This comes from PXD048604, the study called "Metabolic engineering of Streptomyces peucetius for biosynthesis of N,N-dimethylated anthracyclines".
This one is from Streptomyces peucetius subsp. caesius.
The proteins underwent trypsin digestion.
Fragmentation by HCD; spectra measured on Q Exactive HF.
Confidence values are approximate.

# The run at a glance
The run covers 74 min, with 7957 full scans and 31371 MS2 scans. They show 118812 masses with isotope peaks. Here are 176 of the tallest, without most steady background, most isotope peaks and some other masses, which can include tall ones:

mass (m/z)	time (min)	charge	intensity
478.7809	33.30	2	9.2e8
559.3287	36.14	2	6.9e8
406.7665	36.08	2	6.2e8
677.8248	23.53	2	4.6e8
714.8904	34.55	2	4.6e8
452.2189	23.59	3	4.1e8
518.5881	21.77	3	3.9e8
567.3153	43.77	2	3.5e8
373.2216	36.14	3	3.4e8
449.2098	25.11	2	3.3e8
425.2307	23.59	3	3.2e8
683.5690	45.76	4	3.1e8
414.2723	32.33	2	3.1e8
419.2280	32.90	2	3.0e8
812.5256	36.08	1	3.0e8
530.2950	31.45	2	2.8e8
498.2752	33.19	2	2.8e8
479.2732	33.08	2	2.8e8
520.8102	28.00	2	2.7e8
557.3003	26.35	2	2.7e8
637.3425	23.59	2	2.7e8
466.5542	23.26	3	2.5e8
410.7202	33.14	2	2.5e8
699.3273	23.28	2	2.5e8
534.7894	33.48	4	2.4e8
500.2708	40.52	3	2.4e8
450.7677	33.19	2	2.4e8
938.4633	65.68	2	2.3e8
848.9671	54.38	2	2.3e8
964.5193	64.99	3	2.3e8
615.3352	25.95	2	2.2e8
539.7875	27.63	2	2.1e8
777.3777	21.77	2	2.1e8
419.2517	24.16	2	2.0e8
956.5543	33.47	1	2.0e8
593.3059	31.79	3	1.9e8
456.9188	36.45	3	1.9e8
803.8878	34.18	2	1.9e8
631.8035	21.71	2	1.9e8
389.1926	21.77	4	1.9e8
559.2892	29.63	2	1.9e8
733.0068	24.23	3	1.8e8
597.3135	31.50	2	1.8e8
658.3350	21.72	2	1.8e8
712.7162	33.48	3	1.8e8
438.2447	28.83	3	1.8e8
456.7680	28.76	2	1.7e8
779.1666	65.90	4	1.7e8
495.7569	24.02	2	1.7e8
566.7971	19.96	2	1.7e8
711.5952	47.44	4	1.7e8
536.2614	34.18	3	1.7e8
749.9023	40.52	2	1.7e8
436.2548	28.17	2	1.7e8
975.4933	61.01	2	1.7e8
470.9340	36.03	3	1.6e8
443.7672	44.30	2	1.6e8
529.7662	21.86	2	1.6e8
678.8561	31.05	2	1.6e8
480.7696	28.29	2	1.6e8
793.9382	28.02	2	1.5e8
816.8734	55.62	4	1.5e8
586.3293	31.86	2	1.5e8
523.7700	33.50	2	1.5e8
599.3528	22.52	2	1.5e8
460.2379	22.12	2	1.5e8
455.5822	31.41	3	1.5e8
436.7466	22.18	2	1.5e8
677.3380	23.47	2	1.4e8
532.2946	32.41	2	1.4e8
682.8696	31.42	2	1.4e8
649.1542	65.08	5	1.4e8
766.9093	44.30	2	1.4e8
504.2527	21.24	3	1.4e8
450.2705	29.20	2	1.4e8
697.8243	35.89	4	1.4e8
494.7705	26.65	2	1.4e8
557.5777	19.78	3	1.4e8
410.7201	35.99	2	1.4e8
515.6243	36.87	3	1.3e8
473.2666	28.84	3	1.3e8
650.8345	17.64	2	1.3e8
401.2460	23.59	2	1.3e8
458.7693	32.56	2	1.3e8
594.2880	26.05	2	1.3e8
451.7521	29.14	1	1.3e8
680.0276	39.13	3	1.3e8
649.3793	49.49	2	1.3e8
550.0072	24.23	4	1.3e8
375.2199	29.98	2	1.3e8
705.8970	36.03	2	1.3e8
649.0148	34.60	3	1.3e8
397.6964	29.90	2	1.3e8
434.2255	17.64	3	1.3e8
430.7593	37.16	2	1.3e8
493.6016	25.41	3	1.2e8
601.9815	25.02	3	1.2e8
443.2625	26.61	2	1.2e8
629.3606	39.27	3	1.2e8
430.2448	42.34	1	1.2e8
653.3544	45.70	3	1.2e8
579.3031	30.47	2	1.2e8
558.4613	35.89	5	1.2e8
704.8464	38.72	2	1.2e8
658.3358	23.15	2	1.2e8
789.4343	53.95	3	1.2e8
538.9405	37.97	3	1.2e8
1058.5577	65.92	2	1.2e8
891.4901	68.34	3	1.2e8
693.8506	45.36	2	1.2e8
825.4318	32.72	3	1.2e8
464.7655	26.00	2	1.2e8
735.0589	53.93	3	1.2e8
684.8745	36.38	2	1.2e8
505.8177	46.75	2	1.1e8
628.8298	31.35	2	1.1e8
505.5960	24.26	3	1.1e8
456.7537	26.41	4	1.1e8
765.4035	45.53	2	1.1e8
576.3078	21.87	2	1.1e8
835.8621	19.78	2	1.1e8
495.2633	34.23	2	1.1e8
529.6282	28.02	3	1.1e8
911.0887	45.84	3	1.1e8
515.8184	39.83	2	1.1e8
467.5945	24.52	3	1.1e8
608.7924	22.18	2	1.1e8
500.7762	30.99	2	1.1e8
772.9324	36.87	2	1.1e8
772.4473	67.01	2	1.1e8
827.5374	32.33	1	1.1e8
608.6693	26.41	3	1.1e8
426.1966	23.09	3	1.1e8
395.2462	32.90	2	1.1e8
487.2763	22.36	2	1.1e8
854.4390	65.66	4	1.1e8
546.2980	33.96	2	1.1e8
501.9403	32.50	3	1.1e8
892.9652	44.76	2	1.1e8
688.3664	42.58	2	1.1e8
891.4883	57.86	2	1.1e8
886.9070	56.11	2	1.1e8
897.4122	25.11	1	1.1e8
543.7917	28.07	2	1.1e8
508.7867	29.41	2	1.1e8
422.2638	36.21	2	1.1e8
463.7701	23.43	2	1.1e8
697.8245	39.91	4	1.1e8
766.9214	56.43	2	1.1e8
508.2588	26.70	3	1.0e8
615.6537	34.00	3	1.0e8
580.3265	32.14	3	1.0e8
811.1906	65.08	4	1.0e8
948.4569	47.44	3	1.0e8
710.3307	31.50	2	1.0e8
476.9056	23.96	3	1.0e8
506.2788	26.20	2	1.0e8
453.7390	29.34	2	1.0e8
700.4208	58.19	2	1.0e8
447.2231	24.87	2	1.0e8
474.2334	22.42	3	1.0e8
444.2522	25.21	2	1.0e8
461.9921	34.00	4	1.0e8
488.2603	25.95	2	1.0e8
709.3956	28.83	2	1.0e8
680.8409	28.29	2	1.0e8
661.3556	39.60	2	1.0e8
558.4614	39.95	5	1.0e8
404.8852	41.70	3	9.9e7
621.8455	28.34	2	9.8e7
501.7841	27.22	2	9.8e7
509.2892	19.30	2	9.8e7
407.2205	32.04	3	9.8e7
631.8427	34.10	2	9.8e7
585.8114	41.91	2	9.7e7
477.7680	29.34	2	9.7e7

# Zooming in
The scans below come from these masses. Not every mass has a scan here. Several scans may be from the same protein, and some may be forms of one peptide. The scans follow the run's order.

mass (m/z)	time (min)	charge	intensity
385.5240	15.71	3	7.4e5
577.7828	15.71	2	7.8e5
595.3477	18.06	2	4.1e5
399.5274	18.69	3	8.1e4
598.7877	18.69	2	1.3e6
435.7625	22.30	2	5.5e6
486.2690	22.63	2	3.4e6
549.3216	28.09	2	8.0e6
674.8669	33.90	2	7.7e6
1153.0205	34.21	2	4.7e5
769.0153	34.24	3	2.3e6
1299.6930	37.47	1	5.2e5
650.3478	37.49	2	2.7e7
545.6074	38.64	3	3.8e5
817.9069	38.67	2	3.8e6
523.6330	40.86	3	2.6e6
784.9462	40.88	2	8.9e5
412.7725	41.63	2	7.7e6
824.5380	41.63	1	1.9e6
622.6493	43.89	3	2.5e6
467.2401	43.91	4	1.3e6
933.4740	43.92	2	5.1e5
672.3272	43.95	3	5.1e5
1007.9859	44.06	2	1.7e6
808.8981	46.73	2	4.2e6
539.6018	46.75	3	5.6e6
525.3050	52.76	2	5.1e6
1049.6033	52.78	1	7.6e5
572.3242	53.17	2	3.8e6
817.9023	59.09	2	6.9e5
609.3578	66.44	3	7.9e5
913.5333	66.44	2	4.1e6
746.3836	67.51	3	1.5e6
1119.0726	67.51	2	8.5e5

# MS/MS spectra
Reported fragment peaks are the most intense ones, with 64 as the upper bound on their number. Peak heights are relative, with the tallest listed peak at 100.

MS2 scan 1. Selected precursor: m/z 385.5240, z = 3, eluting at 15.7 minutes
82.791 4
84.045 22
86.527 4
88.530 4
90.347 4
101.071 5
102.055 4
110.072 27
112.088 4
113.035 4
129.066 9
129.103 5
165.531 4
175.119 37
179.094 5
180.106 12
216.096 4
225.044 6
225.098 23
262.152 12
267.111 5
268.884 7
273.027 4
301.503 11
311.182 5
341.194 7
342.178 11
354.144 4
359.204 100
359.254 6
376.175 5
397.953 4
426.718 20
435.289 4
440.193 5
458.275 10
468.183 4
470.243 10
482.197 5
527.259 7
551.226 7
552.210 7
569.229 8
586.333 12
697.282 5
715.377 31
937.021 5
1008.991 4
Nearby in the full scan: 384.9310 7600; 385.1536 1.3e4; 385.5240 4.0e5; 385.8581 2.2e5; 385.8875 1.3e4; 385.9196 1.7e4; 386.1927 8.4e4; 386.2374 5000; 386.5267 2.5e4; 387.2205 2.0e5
Ion assignments: [(84.045, "imm E-H2O"), (101.071, "imm Q"), (102.055, "imm E"), (110.072, "imm H"), (112.088, "imm R-NH3"), (175.119, "y1"), (180.106, "y3²⁺"), (216.096, "b2"), (225.098, "int SH"), (262.152, "y2"), (267.111, "int HE"), (341.194, "y3-H2O"), (342.178, "y3-NH3"), (354.144, "int SHE"), (359.204, "y3"), (426.718, "y7²⁺"), (440.193, "b4"), (458.275, "y4"), (468.183, "int NSHE"), (470.243, "y8²⁺"), (482.197, "int SHEQ"), (527.259, "y9²⁺"), (551.226, "b5-H2O"), (552.210, "b5-NH3"), (569.229, "b5"), (586.333, "y5"), (697.282, "b6"), (715.377, "y6")]
Best candidate: TNSHEQVPSR
Confidence: 0.99
Also possible: none

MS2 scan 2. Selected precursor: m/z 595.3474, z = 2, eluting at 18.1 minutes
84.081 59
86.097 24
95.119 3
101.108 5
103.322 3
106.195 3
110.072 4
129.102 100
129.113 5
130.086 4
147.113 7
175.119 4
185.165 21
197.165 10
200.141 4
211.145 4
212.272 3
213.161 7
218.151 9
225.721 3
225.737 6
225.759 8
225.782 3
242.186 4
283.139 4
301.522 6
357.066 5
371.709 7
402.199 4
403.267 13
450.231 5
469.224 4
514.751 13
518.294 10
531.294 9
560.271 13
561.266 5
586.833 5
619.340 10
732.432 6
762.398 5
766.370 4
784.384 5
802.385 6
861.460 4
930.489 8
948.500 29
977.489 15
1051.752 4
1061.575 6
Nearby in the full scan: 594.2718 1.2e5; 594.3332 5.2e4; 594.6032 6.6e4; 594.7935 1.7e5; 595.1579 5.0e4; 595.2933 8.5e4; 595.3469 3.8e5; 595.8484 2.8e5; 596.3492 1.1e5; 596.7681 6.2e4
Ion assignments: [(84.081, "imm K-NH3"), (86.097, "imm L/I"), (101.108, "a1"), (129.102, "y1-H2O"), (130.086, "y1-NH3"), (147.113, "y1"), (200.141, "y2-H2O"), (218.151, "y2"), (242.186, "b2"), (402.199, "int TN[Deamidated]GK"), (403.267, "y4"), (518.294, "y5"), (531.294, "y10²⁺"), (586.833, "parent-NH3²⁺"), (619.340, "y6"), (732.432, "y7"), (861.460, "y8"), (930.489, "y9-H2O"), (948.500, "y9"), (1061.575, "y10")]
Best candidate: KISELTN[Deamidated]GKAK
Confidence: 0.99
Also possible: none

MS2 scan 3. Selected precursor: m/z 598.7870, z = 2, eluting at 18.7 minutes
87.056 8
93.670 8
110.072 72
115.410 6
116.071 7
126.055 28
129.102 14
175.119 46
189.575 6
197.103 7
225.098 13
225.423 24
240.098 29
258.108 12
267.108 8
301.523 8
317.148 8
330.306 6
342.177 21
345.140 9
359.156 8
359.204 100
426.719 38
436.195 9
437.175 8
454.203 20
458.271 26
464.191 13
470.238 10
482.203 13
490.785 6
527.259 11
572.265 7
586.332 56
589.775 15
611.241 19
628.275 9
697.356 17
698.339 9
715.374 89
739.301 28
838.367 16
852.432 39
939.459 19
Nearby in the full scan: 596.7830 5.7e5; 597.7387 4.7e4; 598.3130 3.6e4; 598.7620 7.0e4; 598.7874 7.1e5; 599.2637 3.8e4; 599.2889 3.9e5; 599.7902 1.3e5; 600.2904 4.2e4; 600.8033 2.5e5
Against scan 1, this peptide measures about 42.01 Da heavier. Shared peaks include scan 1's y1, y3, y4, y5, y6, y7²⁺, y8²⁺ and y9²⁺. Moved by the same mass: that scan's b2 to 258.108, b4 to 482.203, b5 to 611.241, b6 to 739.301.
Ion assignments: [(87.056, "imm N"), (110.072, "imm H"), (116.071, "a1"), (175.119, "y1"), (197.103, "int SH-CO"), (225.098, "int SH"), (240.098, "b2-H2O"), (258.108, "b2"), (267.108, "int HE"), (317.148, "a3"), (342.177, "y3-NH3"), (345.140, "b3"), (359.204, "y3"), (426.719, "y7²⁺"), (454.203, "a4"), (458.271, "y4"), (464.191, "b4-H2O"), (470.238, "y8²⁺"), (482.203, "b4"), (527.259, "y9²⁺"), (586.332, "y5"), (589.775, "parent-H2O²⁺"), (611.241, "b5"), (697.356, "y6-H2O"), (698.339, "y6-NH3"), (715.374, "y6"), (739.301, "b6"), (838.367, "b7"), (852.432, "y7"), (939.459, "y8")]
Best candidate: [Acetyl]-TNSHEQVPSR
Confidence: 0.99
Also possible: none

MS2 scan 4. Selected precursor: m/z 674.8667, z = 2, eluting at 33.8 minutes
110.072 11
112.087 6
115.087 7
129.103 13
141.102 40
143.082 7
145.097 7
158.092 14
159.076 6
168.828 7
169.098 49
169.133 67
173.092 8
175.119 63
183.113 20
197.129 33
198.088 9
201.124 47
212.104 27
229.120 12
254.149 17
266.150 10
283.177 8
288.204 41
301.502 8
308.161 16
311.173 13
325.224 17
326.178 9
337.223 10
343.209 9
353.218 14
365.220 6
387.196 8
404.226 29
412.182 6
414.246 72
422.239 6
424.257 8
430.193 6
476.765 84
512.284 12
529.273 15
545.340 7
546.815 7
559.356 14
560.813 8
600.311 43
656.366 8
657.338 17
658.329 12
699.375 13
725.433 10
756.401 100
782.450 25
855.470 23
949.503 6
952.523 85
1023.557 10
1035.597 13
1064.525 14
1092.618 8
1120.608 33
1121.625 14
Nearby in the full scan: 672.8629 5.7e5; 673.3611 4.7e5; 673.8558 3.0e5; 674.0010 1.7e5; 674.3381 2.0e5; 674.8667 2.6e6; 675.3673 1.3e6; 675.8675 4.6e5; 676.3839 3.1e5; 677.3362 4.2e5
Ion assignments: [(112.087, "imm R-NH3"), (141.102, "int PA-CO"), (158.092, "y1-NH3"), (169.098, "int PA"), (169.133, "int VP-CO"), (175.119, "y1"), (197.129, "int VP"), (201.124, "a2"), (229.120, "b2"), (254.149, "int PVG"), (266.150, "int PAP"), (308.161, "b3-H2O"), (343.209, "y3"), (353.218, "int PVGV"), (365.220, "int VPAP"), (414.246, "y4"), (422.239, "int PAPVG"), (424.257, "int PVGVA"), (476.765, "y10²⁺"), (512.284, "y11²⁺"), (529.273, "y5"), (560.813, "y12²⁺"), (600.311, "y6"), (699.375, "y7"), (756.401, "y8"), (855.470, "y9"), (952.523, "y10"), (1023.557, "y11"), (1120.608, "y12")]
Best candidate: EVPAPVGVADAPAR
Confidence: 0.99
Also possible: none

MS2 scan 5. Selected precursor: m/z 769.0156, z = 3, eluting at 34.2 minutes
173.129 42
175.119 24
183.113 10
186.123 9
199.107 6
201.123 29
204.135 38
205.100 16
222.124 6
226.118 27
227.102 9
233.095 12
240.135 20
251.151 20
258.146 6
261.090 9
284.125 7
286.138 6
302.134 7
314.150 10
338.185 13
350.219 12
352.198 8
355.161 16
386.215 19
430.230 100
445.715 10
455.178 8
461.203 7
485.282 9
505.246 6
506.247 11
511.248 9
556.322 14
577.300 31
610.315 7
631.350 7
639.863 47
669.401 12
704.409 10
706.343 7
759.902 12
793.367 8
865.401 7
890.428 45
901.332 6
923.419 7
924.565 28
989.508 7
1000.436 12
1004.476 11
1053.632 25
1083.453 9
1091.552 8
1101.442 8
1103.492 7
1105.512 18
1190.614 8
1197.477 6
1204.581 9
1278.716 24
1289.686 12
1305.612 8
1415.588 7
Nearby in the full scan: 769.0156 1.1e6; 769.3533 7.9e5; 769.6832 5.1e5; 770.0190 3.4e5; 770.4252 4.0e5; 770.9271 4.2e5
Ion assignments: [(173.129, "a2"), (183.113, "b2-H2O"), (186.123, "y2-H2O"), (199.107, "int PE-CO"), (201.123, "b2"), (204.135, "y2"), (205.100, "int TM-CO"), (227.102, "int PE"), (233.095, "int TM"), (261.090, "int ME"), (284.125, "int PEG"), (314.150, "b3-H2O"), (430.230, "y4"), (445.715, "y8²⁺"), (461.203, "b4"), (577.300, "y5"), (706.343, "y6"), (793.367, "y7"), (865.401, "y16²⁺"), (890.428, "y8"), (1004.476, "y9"), (1083.453, "b10-H2O"), (1101.442, "b10"), (1103.492, "y20²⁺"), (1105.512, "y10"), (1204.581, "y11"), (1305.612, "y12"), (1415.588, "b13")]
Best candidate: VTMEDGTEHTVTNPSEFPEGK
Confidence: 0.99
Also possible: none
Likely also present: EKPQEGVVLAVGPGR (2+, m/z 768.43): y1 175.119, b2 258.146, y4 386.215, y5 485.282, y6 556.322, y7 669.401, y10 924.565, y13 1278.716

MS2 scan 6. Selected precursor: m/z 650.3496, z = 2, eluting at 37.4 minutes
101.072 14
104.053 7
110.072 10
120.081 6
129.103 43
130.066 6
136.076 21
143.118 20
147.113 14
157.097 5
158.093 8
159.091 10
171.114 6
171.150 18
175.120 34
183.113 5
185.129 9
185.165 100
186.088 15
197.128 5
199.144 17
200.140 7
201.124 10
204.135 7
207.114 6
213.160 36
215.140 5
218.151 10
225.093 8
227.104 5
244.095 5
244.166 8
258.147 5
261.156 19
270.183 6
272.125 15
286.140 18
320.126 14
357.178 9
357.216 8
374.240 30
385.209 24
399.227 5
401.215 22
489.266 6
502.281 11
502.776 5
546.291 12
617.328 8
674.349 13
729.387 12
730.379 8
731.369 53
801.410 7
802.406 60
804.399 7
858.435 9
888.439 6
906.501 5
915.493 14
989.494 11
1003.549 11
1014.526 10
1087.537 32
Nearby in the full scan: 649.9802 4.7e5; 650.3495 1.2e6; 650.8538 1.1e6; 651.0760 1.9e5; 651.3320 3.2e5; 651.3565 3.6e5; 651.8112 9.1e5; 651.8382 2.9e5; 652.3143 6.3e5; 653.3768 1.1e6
Ion assignments: [(129.103, "y1-H2O"), (143.118, "int LG-CO"), (147.113, "y1"), (157.097, "int VG"), (171.114, "int LG"), (185.129, "int IA"), (185.165, "a2"), (186.088, "int AGG"), (204.135, "y2"), (213.160, "b2"), (244.095, "int AGD"), (261.156, "y3"), (270.183, "b3"), (272.125, "int VGD"), (286.140, "int GDI"), (357.178, "int GDIA"), (357.216, "y4-NH3"), (374.240, "y4"), (385.209, "b4"), (489.266, "y5"), (546.291, "y6"), (617.328, "y7"), (674.349, "y8"), (731.369, "y9"), (802.406, "y10"), (915.493, "y11"), (1087.537, "y13")]
Best candidate: LVGDIAGGAGDLGGK
Confidence: 0.99
Also possible: none

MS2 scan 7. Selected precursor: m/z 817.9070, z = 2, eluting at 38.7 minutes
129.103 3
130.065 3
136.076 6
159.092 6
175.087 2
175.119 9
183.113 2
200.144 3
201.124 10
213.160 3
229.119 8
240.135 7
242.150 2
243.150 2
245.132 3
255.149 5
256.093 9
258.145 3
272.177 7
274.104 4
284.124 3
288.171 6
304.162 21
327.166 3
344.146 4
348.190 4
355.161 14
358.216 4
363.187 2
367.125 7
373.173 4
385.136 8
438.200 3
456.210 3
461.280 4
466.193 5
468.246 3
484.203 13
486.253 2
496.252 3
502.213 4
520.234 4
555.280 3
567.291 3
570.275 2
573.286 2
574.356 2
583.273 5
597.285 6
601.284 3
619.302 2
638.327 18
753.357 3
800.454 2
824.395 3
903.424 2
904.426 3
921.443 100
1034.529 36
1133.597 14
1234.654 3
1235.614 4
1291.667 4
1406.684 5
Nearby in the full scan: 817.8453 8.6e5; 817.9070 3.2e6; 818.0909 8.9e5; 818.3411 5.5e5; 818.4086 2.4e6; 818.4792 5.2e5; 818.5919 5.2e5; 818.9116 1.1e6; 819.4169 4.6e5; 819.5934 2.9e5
Ion assignments: [(136.076, "imm Y"), (175.119, "y1"), (201.124, "a2"), (213.160, "int VL"), (229.119, "b2"), (240.135, "int GTV-H2O"), (256.093, "int DGT-H2O"), (258.145, "int GTV"), (274.104, "int DGT"), (284.124, "int PAD"), (344.146, "b3"), (355.161, "int PADA"), (373.173, "int DGTV"), (484.203, "b5-H2O"), (496.252, "y4"), (502.213, "b5"), (567.291, "y5"), (573.286, "a6"), (583.273, "b6-H2O"), (601.284, "b6"), (638.327, "y6"), (753.357, "y7"), (824.395, "y8"), (904.426, "y9-NH3"), (921.443, "y9"), (1034.529, "y10"), (1133.597, "y11"), (1234.654, "y12"), (1291.667, "y13"), (1406.684, "y14")]
Best candidate: VEDGTVLPADAAAYSR
Confidence: 0.99
Also possible: none

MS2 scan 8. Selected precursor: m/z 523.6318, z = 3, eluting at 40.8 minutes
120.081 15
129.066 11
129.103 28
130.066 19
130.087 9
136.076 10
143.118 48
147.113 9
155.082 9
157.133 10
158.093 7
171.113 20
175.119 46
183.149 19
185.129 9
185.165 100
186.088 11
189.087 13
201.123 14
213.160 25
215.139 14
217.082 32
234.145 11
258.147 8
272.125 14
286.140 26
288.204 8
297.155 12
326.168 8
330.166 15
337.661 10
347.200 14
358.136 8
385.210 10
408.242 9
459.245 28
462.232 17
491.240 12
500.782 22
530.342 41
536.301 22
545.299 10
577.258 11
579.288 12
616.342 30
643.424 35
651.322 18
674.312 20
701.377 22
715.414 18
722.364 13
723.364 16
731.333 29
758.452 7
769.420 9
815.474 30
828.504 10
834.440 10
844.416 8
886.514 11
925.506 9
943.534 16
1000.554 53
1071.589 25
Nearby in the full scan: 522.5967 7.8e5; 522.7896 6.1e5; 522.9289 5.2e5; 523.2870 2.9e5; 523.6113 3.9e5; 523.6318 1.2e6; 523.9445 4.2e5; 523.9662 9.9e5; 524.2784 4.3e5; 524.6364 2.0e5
Against scan 6, the neutral mass is about 269.19 Da heavier. Shared peaks include that scan's b2 and b4. Moved by the same mass: that scan's y3 to 530.342 (y5 here), y4 to 643.424 (y6 here), y5 to 758.452 (y7 here), y6 to 815.474 (y8 here), y7 to 886.514 (y9 here).
Ion assignments: [(158.093, "y1-NH3"), (175.119, "y1"), (185.165, "a2"), (186.088, "int AGG"), (213.160, "b2"), (272.125, "int VGD"), (286.140, "int GDI"), (288.204, "y2"), (385.210, "b4"), (408.242, "y8²⁺"), (500.782, "y11²⁺"), (530.342, "y5"), (536.301, "y12²⁺"), (643.424, "y6"), (758.452, "y7"), (815.474, "y8"), (886.514, "y9"), (943.534, "y10"), (1000.554, "y11"), (1071.589, "y12")]
Best candidate: LVGDIAGGAGDLGGKLR
Confidence: 0.99
Also possible: none

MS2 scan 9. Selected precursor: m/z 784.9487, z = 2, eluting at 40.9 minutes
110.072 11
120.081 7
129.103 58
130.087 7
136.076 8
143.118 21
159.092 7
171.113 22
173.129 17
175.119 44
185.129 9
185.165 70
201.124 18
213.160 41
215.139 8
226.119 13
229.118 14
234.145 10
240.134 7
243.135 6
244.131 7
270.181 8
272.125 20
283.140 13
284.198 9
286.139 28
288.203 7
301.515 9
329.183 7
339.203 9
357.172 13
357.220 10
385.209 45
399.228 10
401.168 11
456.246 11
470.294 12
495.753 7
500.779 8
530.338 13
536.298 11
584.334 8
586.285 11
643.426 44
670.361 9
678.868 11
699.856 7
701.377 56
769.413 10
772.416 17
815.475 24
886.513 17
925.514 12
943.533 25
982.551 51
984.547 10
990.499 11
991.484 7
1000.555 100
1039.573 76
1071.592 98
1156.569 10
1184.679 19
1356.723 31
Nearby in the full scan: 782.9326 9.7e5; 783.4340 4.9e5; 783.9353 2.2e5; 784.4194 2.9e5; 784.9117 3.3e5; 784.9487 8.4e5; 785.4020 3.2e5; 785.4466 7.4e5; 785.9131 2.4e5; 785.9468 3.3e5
Same neutral mass as scan 8, in a different charge state and at about the same time. Shared peaks include that scan's y6, y8, y9, y10, y11, y11²⁺, y12 and y12²⁺.
Ion assignments: [(143.118, "int LG-CO"), (171.113, "int LG"), (175.119, "y1"), (185.129, "int IA"), (185.165, "a2"), (213.160, "b2"), (270.181, "b3"), (272.125, "int VGD"), (288.203, "y2"), (385.209, "b4"), (500.779, "y11²⁺"), (530.338, "y5"), (536.298, "y12²⁺"), (584.334, "y13-NH3²⁺"), (643.426, "y6"), (678.868, "y15²⁺"), (815.475, "y8"), (886.513, "y9"), (943.533, "y10"), (982.551, "y11-H2O"), (1000.555, "y11"), (1071.592, "y12"), (1184.679, "y13"), (1356.723, "y15")]
Best candidate: LVGDIAGGAGDLGGKLR
Confidence: 0.90
Also possible: none
Likely also present: LDGDKGPLAPLC[Carbamidomethyl]GVR (2+, m/z 784.42): b2 229.118, b3 286.139, b4 401.168, b6 586.285, y6 701.377, y7 772.416, y10 1039.573

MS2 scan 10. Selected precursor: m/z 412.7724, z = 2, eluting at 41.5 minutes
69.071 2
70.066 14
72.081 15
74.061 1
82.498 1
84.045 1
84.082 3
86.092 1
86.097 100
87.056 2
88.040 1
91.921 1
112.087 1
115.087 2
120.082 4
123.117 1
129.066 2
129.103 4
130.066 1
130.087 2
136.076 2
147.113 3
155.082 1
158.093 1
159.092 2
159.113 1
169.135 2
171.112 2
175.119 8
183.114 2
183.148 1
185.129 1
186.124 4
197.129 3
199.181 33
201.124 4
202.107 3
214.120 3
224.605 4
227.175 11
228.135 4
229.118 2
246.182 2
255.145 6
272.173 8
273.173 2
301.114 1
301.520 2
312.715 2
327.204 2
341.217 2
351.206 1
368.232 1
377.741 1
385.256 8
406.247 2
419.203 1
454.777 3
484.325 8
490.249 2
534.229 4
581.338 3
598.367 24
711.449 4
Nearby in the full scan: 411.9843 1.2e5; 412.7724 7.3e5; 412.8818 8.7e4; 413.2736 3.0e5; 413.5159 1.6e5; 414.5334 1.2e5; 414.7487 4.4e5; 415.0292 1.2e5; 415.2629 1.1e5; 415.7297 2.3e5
Ion assignments: [(70.066, "imm P"), (72.081, "imm V"), (86.097, "imm L/I"), (87.056, "imm N"), (112.087, "imm R-NH3"), (158.093, "y1-NH3"), (175.119, "y1"), (186.124, "int NV-CO"), (199.181, "a2"), (214.120, "int NV"), (227.175, "b2"), (228.135, "int LN"), (255.145, "y2-NH3"), (272.173, "y2"), (327.204, "int LNV"), (341.217, "b3"), (368.232, "y3-NH3"), (385.256, "y3"), (484.325, "y4"), (581.338, "y5-NH3"), (598.367, "y5"), (711.449, "y6")]
Best candidate: ILNVLPR
Confidence: 0.99
Also possible: none

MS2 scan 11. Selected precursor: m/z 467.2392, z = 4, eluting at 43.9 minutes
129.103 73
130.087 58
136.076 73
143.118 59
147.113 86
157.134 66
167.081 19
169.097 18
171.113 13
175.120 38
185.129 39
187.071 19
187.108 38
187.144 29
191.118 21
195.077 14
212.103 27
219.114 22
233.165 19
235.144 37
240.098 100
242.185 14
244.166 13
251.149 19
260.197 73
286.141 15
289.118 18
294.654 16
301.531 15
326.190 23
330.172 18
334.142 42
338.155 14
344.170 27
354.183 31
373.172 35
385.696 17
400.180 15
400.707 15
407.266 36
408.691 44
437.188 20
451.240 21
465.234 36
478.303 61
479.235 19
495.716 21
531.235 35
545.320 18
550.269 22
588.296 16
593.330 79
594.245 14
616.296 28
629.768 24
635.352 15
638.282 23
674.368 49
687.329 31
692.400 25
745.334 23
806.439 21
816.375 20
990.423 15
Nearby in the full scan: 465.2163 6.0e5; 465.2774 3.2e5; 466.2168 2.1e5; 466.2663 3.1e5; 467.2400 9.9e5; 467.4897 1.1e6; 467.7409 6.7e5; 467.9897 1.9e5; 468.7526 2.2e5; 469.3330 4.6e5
Ion assignments: [(129.103, "y1-H2O"), (130.087, "y1-NH3"), (147.113, "y1"), (157.134, "a2"), (185.129, "b2"), (242.185, "y2-H2O"), (260.197, "y2"), (286.141, "int VDA"), (334.142, "int DAF"), (400.180, "int NVDA"), (407.266, "y3"), (465.234, "b9²⁺"), (478.303, "y4"), (550.269, "b6"), (593.330, "y5"), (692.400, "y6"), (806.439, "y7")]
Best candidate: IAGGNHLHEMNVDAFLK
Confidence: 0.99
Also possible: none

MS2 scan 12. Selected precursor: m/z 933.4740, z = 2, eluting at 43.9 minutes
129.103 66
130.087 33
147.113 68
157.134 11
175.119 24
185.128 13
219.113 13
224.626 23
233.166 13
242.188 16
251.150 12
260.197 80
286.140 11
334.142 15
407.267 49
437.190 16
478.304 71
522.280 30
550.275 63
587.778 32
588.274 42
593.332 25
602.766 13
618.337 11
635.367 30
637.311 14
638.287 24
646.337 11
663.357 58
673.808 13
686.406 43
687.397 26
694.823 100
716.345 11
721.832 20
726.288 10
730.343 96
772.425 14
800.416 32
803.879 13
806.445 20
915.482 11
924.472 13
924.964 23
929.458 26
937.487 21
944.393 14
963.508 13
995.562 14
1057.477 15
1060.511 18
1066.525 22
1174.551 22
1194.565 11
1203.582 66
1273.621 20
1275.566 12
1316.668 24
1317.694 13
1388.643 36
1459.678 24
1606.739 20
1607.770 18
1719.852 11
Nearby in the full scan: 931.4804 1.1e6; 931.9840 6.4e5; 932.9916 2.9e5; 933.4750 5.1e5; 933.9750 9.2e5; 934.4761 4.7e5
The same neutral mass as scan 11, in a different charge state and at about the same time. The peaks in common include that scan's b2, b6, y1, y2, y3, y4, y5 and y7.
Ion assignments: [(129.103, "y1-H2O"), (130.087, "y1-NH3"), (147.113, "y1"), (157.134, "a2"), (185.128, "b2"), (219.113, "int AF"), (242.188, "y2-H2O"), (251.150, "int HL"), (260.197, "y2"), (286.140, "int VDA"), (334.142, "int DAF"), (407.267, "y3"), (478.304, "y4"), (522.280, "a6"), (550.275, "b6"), (587.778, "b11²⁺"), (588.274, "b11²⁺ 13C"), (593.332, "y5"), (635.367, "a7"), (637.311, "b12²⁺"), (646.337, "b7-NH3"), (663.357, "b7"), (694.823, "b13²⁺"), (721.832, "b14-NH3²⁺"), (730.343, "b14²⁺"), (772.425, "a8"), (800.416, "b8"), (803.879, "b15²⁺"), (806.445, "y7"), (924.472, "parent-H2O²⁺"), (924.964, "parent-NH3²⁺"), (929.458, "b9"), (937.487, "y8"), (1060.511, "b10"), (1066.525, "y9"), (1174.551, "b11"), (1203.582, "y10"), (1273.621, "b12"), (1316.668, "y11"), (1388.643, "b13"), (1459.678, "b14"), (1606.739, "b15"), (1607.770, "y14-NH3"), (1719.852, "b16")]
Best candidate: IAGGNHLHEMNVDAFLK
Confidence: 0.99
Also possible: none

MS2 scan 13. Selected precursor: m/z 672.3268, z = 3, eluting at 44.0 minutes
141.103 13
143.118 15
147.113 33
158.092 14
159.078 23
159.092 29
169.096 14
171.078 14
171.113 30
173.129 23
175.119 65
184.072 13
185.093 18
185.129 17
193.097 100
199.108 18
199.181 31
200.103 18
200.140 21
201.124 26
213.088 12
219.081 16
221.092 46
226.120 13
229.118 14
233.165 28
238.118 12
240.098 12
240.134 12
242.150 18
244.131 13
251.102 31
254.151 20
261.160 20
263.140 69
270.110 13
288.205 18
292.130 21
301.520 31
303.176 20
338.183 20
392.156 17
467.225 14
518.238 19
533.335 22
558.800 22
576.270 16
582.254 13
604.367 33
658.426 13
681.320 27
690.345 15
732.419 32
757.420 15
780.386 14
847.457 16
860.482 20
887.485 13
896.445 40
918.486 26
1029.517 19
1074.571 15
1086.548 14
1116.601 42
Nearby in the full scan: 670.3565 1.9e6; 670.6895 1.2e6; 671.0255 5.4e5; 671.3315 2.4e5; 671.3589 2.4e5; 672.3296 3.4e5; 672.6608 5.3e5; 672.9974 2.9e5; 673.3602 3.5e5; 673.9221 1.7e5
Ion assignments: [(147.113, "y1"), (193.097, "a2"), (221.092, "b2"), (292.130, "b3"), (533.335, "y5"), (558.800, "y11²⁺"), (604.367, "y6"), (732.419, "y7"), (918.486, "y9"), (1116.601, "y11")]
Best candidate: GYASLDYEPTGEQASSLVK
Confidence: 0.90
Also possible: none

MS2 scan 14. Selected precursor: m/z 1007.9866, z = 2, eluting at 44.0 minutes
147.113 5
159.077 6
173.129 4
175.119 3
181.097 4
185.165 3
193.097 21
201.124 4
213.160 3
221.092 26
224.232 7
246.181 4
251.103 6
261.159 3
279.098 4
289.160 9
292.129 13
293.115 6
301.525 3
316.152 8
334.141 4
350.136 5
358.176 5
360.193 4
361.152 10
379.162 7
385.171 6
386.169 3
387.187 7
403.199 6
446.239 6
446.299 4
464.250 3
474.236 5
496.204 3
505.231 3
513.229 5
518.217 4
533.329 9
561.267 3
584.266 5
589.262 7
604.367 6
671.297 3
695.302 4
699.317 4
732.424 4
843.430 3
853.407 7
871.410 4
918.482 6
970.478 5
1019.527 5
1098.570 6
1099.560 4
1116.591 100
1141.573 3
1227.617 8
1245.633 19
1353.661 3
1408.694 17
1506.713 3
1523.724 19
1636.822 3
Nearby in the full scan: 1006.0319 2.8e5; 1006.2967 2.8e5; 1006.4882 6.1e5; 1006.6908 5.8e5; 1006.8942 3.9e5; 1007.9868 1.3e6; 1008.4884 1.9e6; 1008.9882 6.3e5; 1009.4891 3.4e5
Same neutral mass as scan 13, in a different charge state and at about the same time. The peaks in common include that scan's b2, b3, y1, y5, y6, y7, y9 and y11.
Ion assignments: [(147.113, "y1"), (159.077, "int AS"), (173.129, "int SL-CO"), (185.165, "int LV-CO"), (193.097, "a2"), (201.124, "int SL"), (213.160, "int LV"), (221.092, "b2"), (246.181, "y2"), (251.103, "int DY-CO"), (279.098, "int DY"), (292.129, "b3"), (293.115, "int YE"), (316.152, "int SLD"), (361.152, "b4-H2O"), (379.162, "b4"), (385.171, "int EPTG"), (386.169, "int GEQA"), (387.187, "int ASLD"), (446.299, "y4"), (474.236, "b5-H2O"), (513.229, "int PTGEQ"), (533.329, "y5"), (584.266, "int PTGEQA"), (589.262, "b6-H2O"), (604.367, "y6"), (732.424, "y7"), (918.482, "y9"), (1098.570, "y11-H2O"), (1099.560, "y11-NH3"), (1116.591, "y11"), (1227.617, "y12-H2O"), (1245.633, "y12"), (1408.694, "y13"), (1523.724, "y14"), (1636.822, "y15")]
Best candidate: GYASLDYEPTGEQASSLVK
Confidence: 0.99
Also possible: none

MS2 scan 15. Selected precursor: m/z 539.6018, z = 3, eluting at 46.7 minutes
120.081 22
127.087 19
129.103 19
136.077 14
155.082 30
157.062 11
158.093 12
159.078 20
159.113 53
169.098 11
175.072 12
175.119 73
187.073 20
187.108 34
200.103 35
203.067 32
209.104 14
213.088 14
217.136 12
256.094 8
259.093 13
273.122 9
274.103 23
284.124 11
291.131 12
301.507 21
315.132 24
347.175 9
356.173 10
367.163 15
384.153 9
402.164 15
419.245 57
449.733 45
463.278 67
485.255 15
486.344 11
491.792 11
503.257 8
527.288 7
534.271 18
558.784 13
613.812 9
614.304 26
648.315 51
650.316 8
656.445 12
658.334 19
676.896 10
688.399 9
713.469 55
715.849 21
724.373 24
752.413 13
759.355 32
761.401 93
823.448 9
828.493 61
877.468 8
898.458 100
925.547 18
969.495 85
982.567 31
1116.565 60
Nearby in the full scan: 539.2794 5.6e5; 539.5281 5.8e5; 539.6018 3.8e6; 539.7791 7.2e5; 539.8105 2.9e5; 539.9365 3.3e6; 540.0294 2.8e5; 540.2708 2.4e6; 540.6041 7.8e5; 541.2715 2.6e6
Ion assignments: [(120.081, "imm F"), (158.093, "y1-NH3"), (159.078, "int DA-CO"), (159.113, "a2"), (169.098, "b2-H2O"), (175.072, "int SD-CO"), (175.119, "y1"), (187.073, "int DA"), (187.108, "b2"), (200.103, "int AQ"), (203.067, "int SD"), (209.104, "int AH"), (256.094, "int SDA-H2O"), (274.103, "int SDA"), (284.124, "b3-H2O"), (315.132, "int DAQ"), (347.175, "int AQF"), (356.173, "int FAH"), (402.164, "int SDAQ"), (419.245, "y3"), (449.733, "y7²⁺"), (485.255, "y8²⁺"), (534.271, "y4"), (558.784, "y9²⁺"), (613.812, "y10-H2O²⁺"), (614.304, "y10-NH3²⁺"), (648.315, "y5"), (658.334, "y11²⁺"), (715.849, "y12²⁺"), (761.401, "y6"), (898.458, "y7"), (1116.565, "y9")]
Best candidate: VSDAQFAHLNDMLR
Confidence: 0.99
Also possible: none

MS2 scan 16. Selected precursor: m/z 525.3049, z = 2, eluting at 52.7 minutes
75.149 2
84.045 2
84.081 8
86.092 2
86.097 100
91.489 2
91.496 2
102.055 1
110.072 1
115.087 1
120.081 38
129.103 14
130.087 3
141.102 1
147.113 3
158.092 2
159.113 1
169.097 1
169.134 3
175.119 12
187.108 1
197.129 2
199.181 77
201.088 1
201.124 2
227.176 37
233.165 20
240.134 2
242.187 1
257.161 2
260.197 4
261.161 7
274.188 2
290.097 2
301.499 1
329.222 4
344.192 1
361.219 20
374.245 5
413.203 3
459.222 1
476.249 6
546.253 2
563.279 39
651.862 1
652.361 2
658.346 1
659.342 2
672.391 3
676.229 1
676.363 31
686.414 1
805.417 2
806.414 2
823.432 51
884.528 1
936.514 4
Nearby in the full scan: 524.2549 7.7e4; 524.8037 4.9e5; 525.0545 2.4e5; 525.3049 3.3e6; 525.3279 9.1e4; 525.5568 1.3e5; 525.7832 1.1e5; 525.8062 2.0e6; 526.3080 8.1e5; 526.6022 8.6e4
Ion assignments: [(86.097, "imm L/I"), (120.081, "imm F"), (158.092, "y1-NH3"), (159.113, "int SV-CO"), (169.097, "int SV-H2O"), (175.119, "y1"), (187.108, "int SV"), (199.181, "a2"), (201.124, "int LS"), (227.176, "b2"), (233.165, "int LF-CO"), (257.161, "y2-NH3"), (261.161, "int LF"), (274.188, "y2"), (290.097, "int SDS"), (344.192, "y3-NH3"), (361.219, "y3"), (374.245, "b3"), (459.222, "y4-NH3"), (476.249, "y4"), (546.253, "y5-NH3"), (563.279, "y5"), (659.342, "y6-NH3"), (676.363, "y6"), (805.417, "y7-H2O"), (823.432, "y7"), (936.514, "y8")]
Best candidate: LLFLSDSVR
Confidence: 0.99
Also possible: none

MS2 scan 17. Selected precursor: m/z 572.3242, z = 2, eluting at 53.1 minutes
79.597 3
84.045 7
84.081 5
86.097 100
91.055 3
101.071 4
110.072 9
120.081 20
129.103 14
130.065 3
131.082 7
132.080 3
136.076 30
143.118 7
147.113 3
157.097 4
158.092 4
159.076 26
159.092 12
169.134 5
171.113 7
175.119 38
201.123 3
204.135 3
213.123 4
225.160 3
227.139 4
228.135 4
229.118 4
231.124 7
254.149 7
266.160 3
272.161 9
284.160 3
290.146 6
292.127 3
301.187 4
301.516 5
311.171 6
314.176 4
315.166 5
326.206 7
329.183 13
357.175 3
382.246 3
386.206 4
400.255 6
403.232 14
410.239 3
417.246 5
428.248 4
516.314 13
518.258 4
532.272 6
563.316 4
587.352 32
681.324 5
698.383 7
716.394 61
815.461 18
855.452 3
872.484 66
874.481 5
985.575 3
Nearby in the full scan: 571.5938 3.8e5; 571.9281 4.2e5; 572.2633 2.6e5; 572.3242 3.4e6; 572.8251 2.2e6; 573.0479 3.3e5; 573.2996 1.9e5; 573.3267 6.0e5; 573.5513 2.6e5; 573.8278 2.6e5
Ion assignments: [(84.045, "imm E-H2O"), (86.097, "imm L/I"), (129.103, "int GV-CO"), (131.082, "a2"), (143.118, "int GL-CO"), (157.097, "int GV"), (158.092, "y1-NH3"), (159.076, "b2"), (171.113, "int GL"), (175.119, "y1"), (201.123, "int VE-CO"), (228.135, "int GLG"), (229.118, "int VE"), (254.149, "b3-H2O"), (272.161, "b3"), (290.146, "y2"), (301.187, "a4"), (311.171, "b4-H2O"), (329.183, "b4"), (357.175, "int GVEA"), (386.206, "y3-NH3"), (400.255, "a5"), (403.232, "y3"), (410.239, "b5-H2O"), (428.248, "b5"), (516.314, "y4"), (563.316, "parent-H2O²⁺"), (587.352, "y5"), (698.383, "y6-H2O"), (716.394, "y6"), (815.461, "y7"), (855.452, "y8-NH3"), (872.484, "y8"), (985.575, "y9")]
Best candidate: TGLGVEALLDR
Confidence: 0.99
Also possible: none

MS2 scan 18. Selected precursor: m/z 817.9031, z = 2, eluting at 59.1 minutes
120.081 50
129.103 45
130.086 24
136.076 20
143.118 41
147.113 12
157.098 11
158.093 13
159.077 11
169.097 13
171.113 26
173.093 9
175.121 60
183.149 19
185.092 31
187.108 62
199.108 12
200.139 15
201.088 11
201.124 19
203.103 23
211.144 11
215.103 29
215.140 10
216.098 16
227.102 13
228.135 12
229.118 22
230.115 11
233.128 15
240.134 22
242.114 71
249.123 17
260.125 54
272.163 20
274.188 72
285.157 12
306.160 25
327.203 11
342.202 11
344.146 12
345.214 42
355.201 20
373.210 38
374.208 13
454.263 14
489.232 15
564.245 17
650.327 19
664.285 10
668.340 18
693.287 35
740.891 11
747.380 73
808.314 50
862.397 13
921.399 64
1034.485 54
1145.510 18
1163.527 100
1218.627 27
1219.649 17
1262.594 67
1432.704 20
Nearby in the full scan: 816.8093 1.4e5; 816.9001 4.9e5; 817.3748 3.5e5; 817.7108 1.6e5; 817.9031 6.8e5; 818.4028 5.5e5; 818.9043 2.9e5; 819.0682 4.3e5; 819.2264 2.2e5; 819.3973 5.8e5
Ion assignments: [(143.118, "int GL-CO"), (158.093, "y1-NH3"), (159.077, "int TG"), (171.113, "int GL"), (175.121, "y1"), (185.092, "b2-H2O"), (201.124, "int VE-CO"), (203.103, "b2"), (229.118, "int VE"), (242.114, "b3-H2O"), (260.125, "b3"), (272.163, "int TGL"), (306.160, "y2"), (342.202, "int LVE"), (345.214, "a4"), (355.201, "b4-H2O"), (373.210, "b4"), (454.263, "b5-H2O"), (564.245, "y4"), (693.287, "y5"), (808.314, "y6"), (921.399, "y7"), (1034.485, "y8"), (1145.510, "y9-H2O"), (1163.527, "y9"), (1262.594, "y10"), (1432.704, "y12")]
Best candidate: TTGLVELLDEEEMR
Confidence: 0.99
Also possible: none

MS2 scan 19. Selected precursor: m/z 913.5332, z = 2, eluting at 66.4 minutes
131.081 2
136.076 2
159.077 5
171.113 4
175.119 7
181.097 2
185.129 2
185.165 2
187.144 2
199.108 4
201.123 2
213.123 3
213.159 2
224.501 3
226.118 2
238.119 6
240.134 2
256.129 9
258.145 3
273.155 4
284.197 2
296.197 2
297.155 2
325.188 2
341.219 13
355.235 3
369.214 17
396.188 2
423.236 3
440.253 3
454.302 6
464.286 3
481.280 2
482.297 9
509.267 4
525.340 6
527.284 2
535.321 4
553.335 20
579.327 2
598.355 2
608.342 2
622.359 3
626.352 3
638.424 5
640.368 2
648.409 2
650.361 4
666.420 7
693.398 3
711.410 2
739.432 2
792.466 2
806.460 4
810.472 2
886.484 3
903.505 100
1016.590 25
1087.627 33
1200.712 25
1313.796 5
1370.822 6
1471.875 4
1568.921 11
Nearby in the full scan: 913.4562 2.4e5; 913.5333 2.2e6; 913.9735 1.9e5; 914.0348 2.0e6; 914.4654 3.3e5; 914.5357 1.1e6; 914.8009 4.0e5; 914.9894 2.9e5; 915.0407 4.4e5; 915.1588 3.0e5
Ion assignments: [(131.081, "a2"), (159.077, "b2"), (171.113, "int AV"), (175.119, "y1"), (181.097, "int PT-H2O"), (185.129, "int LA"), (199.108, "int PT"), (238.119, "int PTG-H2O"), (240.134, "b3-H2O"), (256.129, "int PTG"), (258.145, "b3"), (284.197, "int GLL"), (325.188, "int PGVA"), (355.235, "int GLLA"), (369.214, "int AVPT"), (423.236, "y3"), (481.280, "int PGVAGV"), (482.297, "int PTGLL"), (553.335, "int PTGLLA"), (579.327, "y5"), (598.355, "a7"), (608.342, "b7-H2O"), (626.352, "b7"), (650.361, "y6"), (739.432, "b8"), (792.466, "b9-H2O"), (806.460, "y8"), (810.472, "b9"), (886.484, "y9-NH3"), (903.505, "y9"), (1016.590, "y10"), (1087.627, "y11"), (1200.712, "y12"), (1313.796, "y13"), (1370.822, "y14"), (1471.875, "y15"), (1568.921, "y16")]
Best candidate: SAVPTGLLALPGVAGVFTR
Confidence: 0.99
Also possible: none

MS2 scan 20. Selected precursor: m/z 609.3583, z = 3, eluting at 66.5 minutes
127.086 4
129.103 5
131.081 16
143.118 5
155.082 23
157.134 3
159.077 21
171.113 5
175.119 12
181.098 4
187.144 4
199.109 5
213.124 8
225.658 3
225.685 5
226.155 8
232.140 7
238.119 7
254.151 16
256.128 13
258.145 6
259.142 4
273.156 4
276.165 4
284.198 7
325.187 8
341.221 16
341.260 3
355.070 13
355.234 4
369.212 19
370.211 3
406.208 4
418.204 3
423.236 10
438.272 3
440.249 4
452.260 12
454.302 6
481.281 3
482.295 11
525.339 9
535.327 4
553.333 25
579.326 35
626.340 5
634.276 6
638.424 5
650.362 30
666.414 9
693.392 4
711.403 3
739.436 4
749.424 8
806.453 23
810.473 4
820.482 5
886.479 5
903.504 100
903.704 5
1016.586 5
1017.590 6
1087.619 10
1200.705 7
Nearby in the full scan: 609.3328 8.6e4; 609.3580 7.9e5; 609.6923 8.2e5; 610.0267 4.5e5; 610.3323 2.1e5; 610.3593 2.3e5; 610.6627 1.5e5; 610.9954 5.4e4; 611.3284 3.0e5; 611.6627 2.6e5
The same neutral mass as scan 19, at another charge and at about the same time. Recurring here: scan 19's y3, y5, y6, y8, y9, y10, y11 and y12.
Ion assignments: [(127.086, "int PG-CO"), (131.081, "a2"), (143.118, "int AV-CO"), (155.082, "int PG"), (159.077, "b2"), (171.113, "int AV"), (175.119, "y1"), (181.098, "int PT-H2O"), (199.109, "int PT"), (238.119, "int PTG-H2O"), (254.151, "int PGV"), (256.128, "int PTG"), (258.145, "b3"), (259.142, "y2-NH3"), (276.165, "y2"), (284.198, "int GLL"), (325.187, "int PGVA"), (355.234, "int GLLA"), (369.212, "int AVPT"), (406.208, "y3-NH3"), (423.236, "y3"), (452.260, "y9²⁺"), (482.295, "int PTGLL"), (553.333, "int PTGLLA"), (579.326, "y5"), (650.362, "y6"), (739.436, "b8"), (749.424, "y7"), (806.453, "y8"), (810.473, "b9"), (886.479, "y9-NH3"), (903.504, "y9"), (1016.586, "y10"), (1017.590, "y10 13C"), (1087.619, "y11"), (1200.705, "y12")]
Best candidate: SAVPTGLLALPGVAGVFTR
Confidence: 0.99
Also possible: none

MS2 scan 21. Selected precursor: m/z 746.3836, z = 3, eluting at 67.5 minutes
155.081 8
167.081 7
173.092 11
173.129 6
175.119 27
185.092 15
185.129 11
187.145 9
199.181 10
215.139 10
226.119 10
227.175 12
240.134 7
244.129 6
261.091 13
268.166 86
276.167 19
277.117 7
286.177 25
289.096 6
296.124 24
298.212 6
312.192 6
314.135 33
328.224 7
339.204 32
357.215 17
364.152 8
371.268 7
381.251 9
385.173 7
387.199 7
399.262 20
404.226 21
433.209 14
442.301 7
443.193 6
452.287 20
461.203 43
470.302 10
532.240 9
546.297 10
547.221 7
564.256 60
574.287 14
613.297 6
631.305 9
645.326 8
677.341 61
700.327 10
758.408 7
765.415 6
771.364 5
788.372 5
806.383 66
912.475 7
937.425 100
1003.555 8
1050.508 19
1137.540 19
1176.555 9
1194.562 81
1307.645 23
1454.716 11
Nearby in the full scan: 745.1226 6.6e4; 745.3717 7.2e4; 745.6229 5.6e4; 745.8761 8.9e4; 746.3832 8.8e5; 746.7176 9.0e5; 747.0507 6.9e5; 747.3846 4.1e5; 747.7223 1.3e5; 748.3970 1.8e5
Ion assignments: [(155.081, "b2-H2O"), (167.081, "int PS-H2O"), (173.092, "b2"), (175.119, "y1"), (185.092, "int PS"), (185.129, "int LA"), (187.145, "int TI-CO"), (199.181, "int IL-CO"), (215.139, "int TI"), (227.175, "int IL"), (261.091, "int ME"), (268.166, "b3-H2O"), (276.167, "y2"), (277.117, "int EF"), (286.177, "b3"), (289.096, "int C[Carbamidomethyl]Q"), (296.124, "int PSE-H2O"), (298.212, "int ILA"), (314.135, "int PSE"), (328.224, "int TIL"), (364.152, "int SEF"), (371.268, "a4"), (381.251, "b4-H2O"), (385.173, "int APSE"), (387.199, "y3-NH3"), (399.262, "b4"), (404.226, "y3"), (442.301, "a5"), (452.287, "b5-H2O"), (461.203, "int PSEF"), (470.302, "b5"), (564.256, "y4"), (574.287, "int PSEFI"), (631.305, "int PSEFIG"), (645.326, "y11-H2O²⁺"), (677.341, "y5"), (765.415, "b8-H2O"), (788.372, "y6-H2O"), (806.383, "y6"), (937.425, "y7"), (1050.508, "y8"), (1137.540, "y9"), (1176.555, "y10-H2O"), (1194.562, "y10"), (1307.645, "y11"), (1454.716, "y12")]
Best candidate: ATILAPSEFIGSIMELC[Carbamidomethyl]QTR
Confidence: 0.99
Also possible: none

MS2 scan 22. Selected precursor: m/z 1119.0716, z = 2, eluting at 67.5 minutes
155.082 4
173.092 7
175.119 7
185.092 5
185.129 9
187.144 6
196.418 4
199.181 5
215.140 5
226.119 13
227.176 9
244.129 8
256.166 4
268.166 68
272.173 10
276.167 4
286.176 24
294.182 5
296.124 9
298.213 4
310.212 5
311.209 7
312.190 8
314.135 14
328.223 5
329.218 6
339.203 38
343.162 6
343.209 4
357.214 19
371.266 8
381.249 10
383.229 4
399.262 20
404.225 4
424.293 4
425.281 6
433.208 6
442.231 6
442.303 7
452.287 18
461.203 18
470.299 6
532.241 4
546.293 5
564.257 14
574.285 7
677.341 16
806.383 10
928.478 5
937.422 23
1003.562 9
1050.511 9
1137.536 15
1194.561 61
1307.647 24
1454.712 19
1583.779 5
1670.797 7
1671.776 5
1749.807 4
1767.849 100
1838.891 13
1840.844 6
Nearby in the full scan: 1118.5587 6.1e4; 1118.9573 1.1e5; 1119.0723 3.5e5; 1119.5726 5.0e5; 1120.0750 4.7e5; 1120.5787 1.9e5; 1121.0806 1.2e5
Same neutral mass as scan 21, at another charge and at about the same time. The peaks in common include that scan's y5, y6, y7, y8, y9, y10, y11 and y12.
Ion assignments: [(155.082, "b2-H2O"), (173.092, "b2"), (175.119, "y1"), (185.092, "int PS"), (185.129, "int LA"), (187.144, "int TI-CO"), (199.181, "int IL-CO"), (215.140, "int TI"), (227.176, "int IL"), (268.166, "b3-H2O"), (276.167, "y2"), (286.176, "b3"), (296.124, "int PSE-H2O"), (298.213, "int ILA"), (310.212, "int TIL-H2O"), (314.135, "int PSE"), (328.223, "int TIL"), (371.266, "a4"), (381.249, "b4-H2O"), (399.262, "b4"), (404.225, "y3"), (442.303, "a5"), (452.287, "b5-H2O"), (461.203, "int PSEF"), (470.299, "b5"), (564.257, "y4"), (574.285, "int PSEFI"), (677.341, "y5"), (806.383, "y6"), (937.422, "y7"), (1050.511, "y8"), (1137.536, "y9"), (1194.561, "y10"), (1307.647, "y11"), (1454.712, "y12"), (1670.797, "y14"), (1767.849, "y15"), (1838.891, "y16")]
Best candidate: ATILAPSEFIGSIMELC[Carbamidomethyl]QTR
Confidence: 0.99
Also possible: none

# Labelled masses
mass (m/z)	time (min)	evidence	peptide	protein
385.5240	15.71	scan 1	TNSHEQVPSR	M48 family metallopeptidase (A0ABY6I8A6)
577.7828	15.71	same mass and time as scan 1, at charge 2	TNSHEQVPSR	M48 family metallopeptidase (A0ABY6I8A6)
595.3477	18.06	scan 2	KISELTN[Deamidated]GKAK	-
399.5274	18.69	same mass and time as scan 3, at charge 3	[Acetyl]-TNSHEQVPSR	M48 family metallopeptidase (A0ABY6I8A6)
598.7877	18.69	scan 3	[Acetyl]-TNSHEQVPSR	M48 family metallopeptidase (A0ABY6I8A6)
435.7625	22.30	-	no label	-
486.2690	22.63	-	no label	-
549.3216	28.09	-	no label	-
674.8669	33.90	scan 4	EVPAPVGVADAPAR	lepA
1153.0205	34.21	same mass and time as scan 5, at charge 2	VTMEDGTEHTVTNPSEFPEGK	lepA
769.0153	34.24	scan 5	VTMEDGTEHTVTNPSEFPEGK	lepA
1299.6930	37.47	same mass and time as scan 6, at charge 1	LVGDIAGGAGDLGGK	M48 family metallopeptidase (A0ABY6I8A6)
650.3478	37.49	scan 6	LVGDIAGGAGDLGGK	M48 family metallopeptidase (A0ABY6I8A6)
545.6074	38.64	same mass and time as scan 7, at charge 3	VEDGTVLPADAAAYSR	-
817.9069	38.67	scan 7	VEDGTVLPADAAAYSR	-
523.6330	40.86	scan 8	LVGDIAGGAGDLGGKLR	M48 family metallopeptidase (A0ABY6I8A6)
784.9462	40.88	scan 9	LVGDIAGGAGDLGGKLR	M48 family metallopeptidase (A0ABY6I8A6)
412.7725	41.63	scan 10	ILNVLPR	M48 family metallopeptidase (A0ABY6I8A6)
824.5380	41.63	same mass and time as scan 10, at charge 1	ILNVLPR	M48 family metallopeptidase (A0ABY6I8A6)
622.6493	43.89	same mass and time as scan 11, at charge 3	IAGGNHLHEMNVDAFLK	M48 family metallopeptidase (A0ABY6I8A6)
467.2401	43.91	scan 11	IAGGNHLHEMNVDAFLK	M48 family metallopeptidase (A0ABY6I8A6)
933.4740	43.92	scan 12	IAGGNHLHEMNVDAFLK	M48 family metallopeptidase (A0ABY6I8A6)
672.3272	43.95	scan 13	GYASLDYEPTGEQASSLVK	lepA
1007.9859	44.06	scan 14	GYASLDYEPTGEQASSLVK	lepA
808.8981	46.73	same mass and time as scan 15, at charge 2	VSDAQFAHLNDMLR	M48 family metallopeptidase (A0ABY6I8A6)
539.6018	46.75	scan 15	VSDAQFAHLNDMLR	M48 family metallopeptidase (A0ABY6I8A6)
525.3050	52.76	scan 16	LLFLSDSVR	M48 family metallopeptidase (A0ABY6I8A6)
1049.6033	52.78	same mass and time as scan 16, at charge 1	LLFLSDSVR	M48 family metallopeptidase (A0ABY6I8A6)
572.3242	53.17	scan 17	TGLGVEALLDR	lepA
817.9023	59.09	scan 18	TTGLVELLDEEEMR	M48 family metallopeptidase (A0ABY6I8A6)
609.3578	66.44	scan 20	SAVPTGLLALPGVAGVFTR	-
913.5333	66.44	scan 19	SAVPTGLLALPGVAGVFTR	-
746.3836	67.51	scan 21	ATILAPSEFIGSIMELC[Carbamidomethyl]QTR	lepA
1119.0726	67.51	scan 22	ATILAPSEFIGSIMELC[Carbamidomethyl]QTR	lepA

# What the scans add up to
- Scans 1, 3, 6, 8, 9, 10, 11, 12, 15, 16 and 18: 8 peptides of M48 family metallopeptidase (OGH68_11715, A0ABY6I8A6). These scans cover residues 2-11, 60-82, 119-132, 212-228, 246-252 and 317-333 of its 366 residues.
- Scans 4, 5, 13, 14, 17, 21 and 22: 5 peptides of Elongation factor 4 (lepA, A0ABY6I518). These scans cover residues 184-194, 198-211, 393-413, 424-443 and 483-501 of its 621 residues.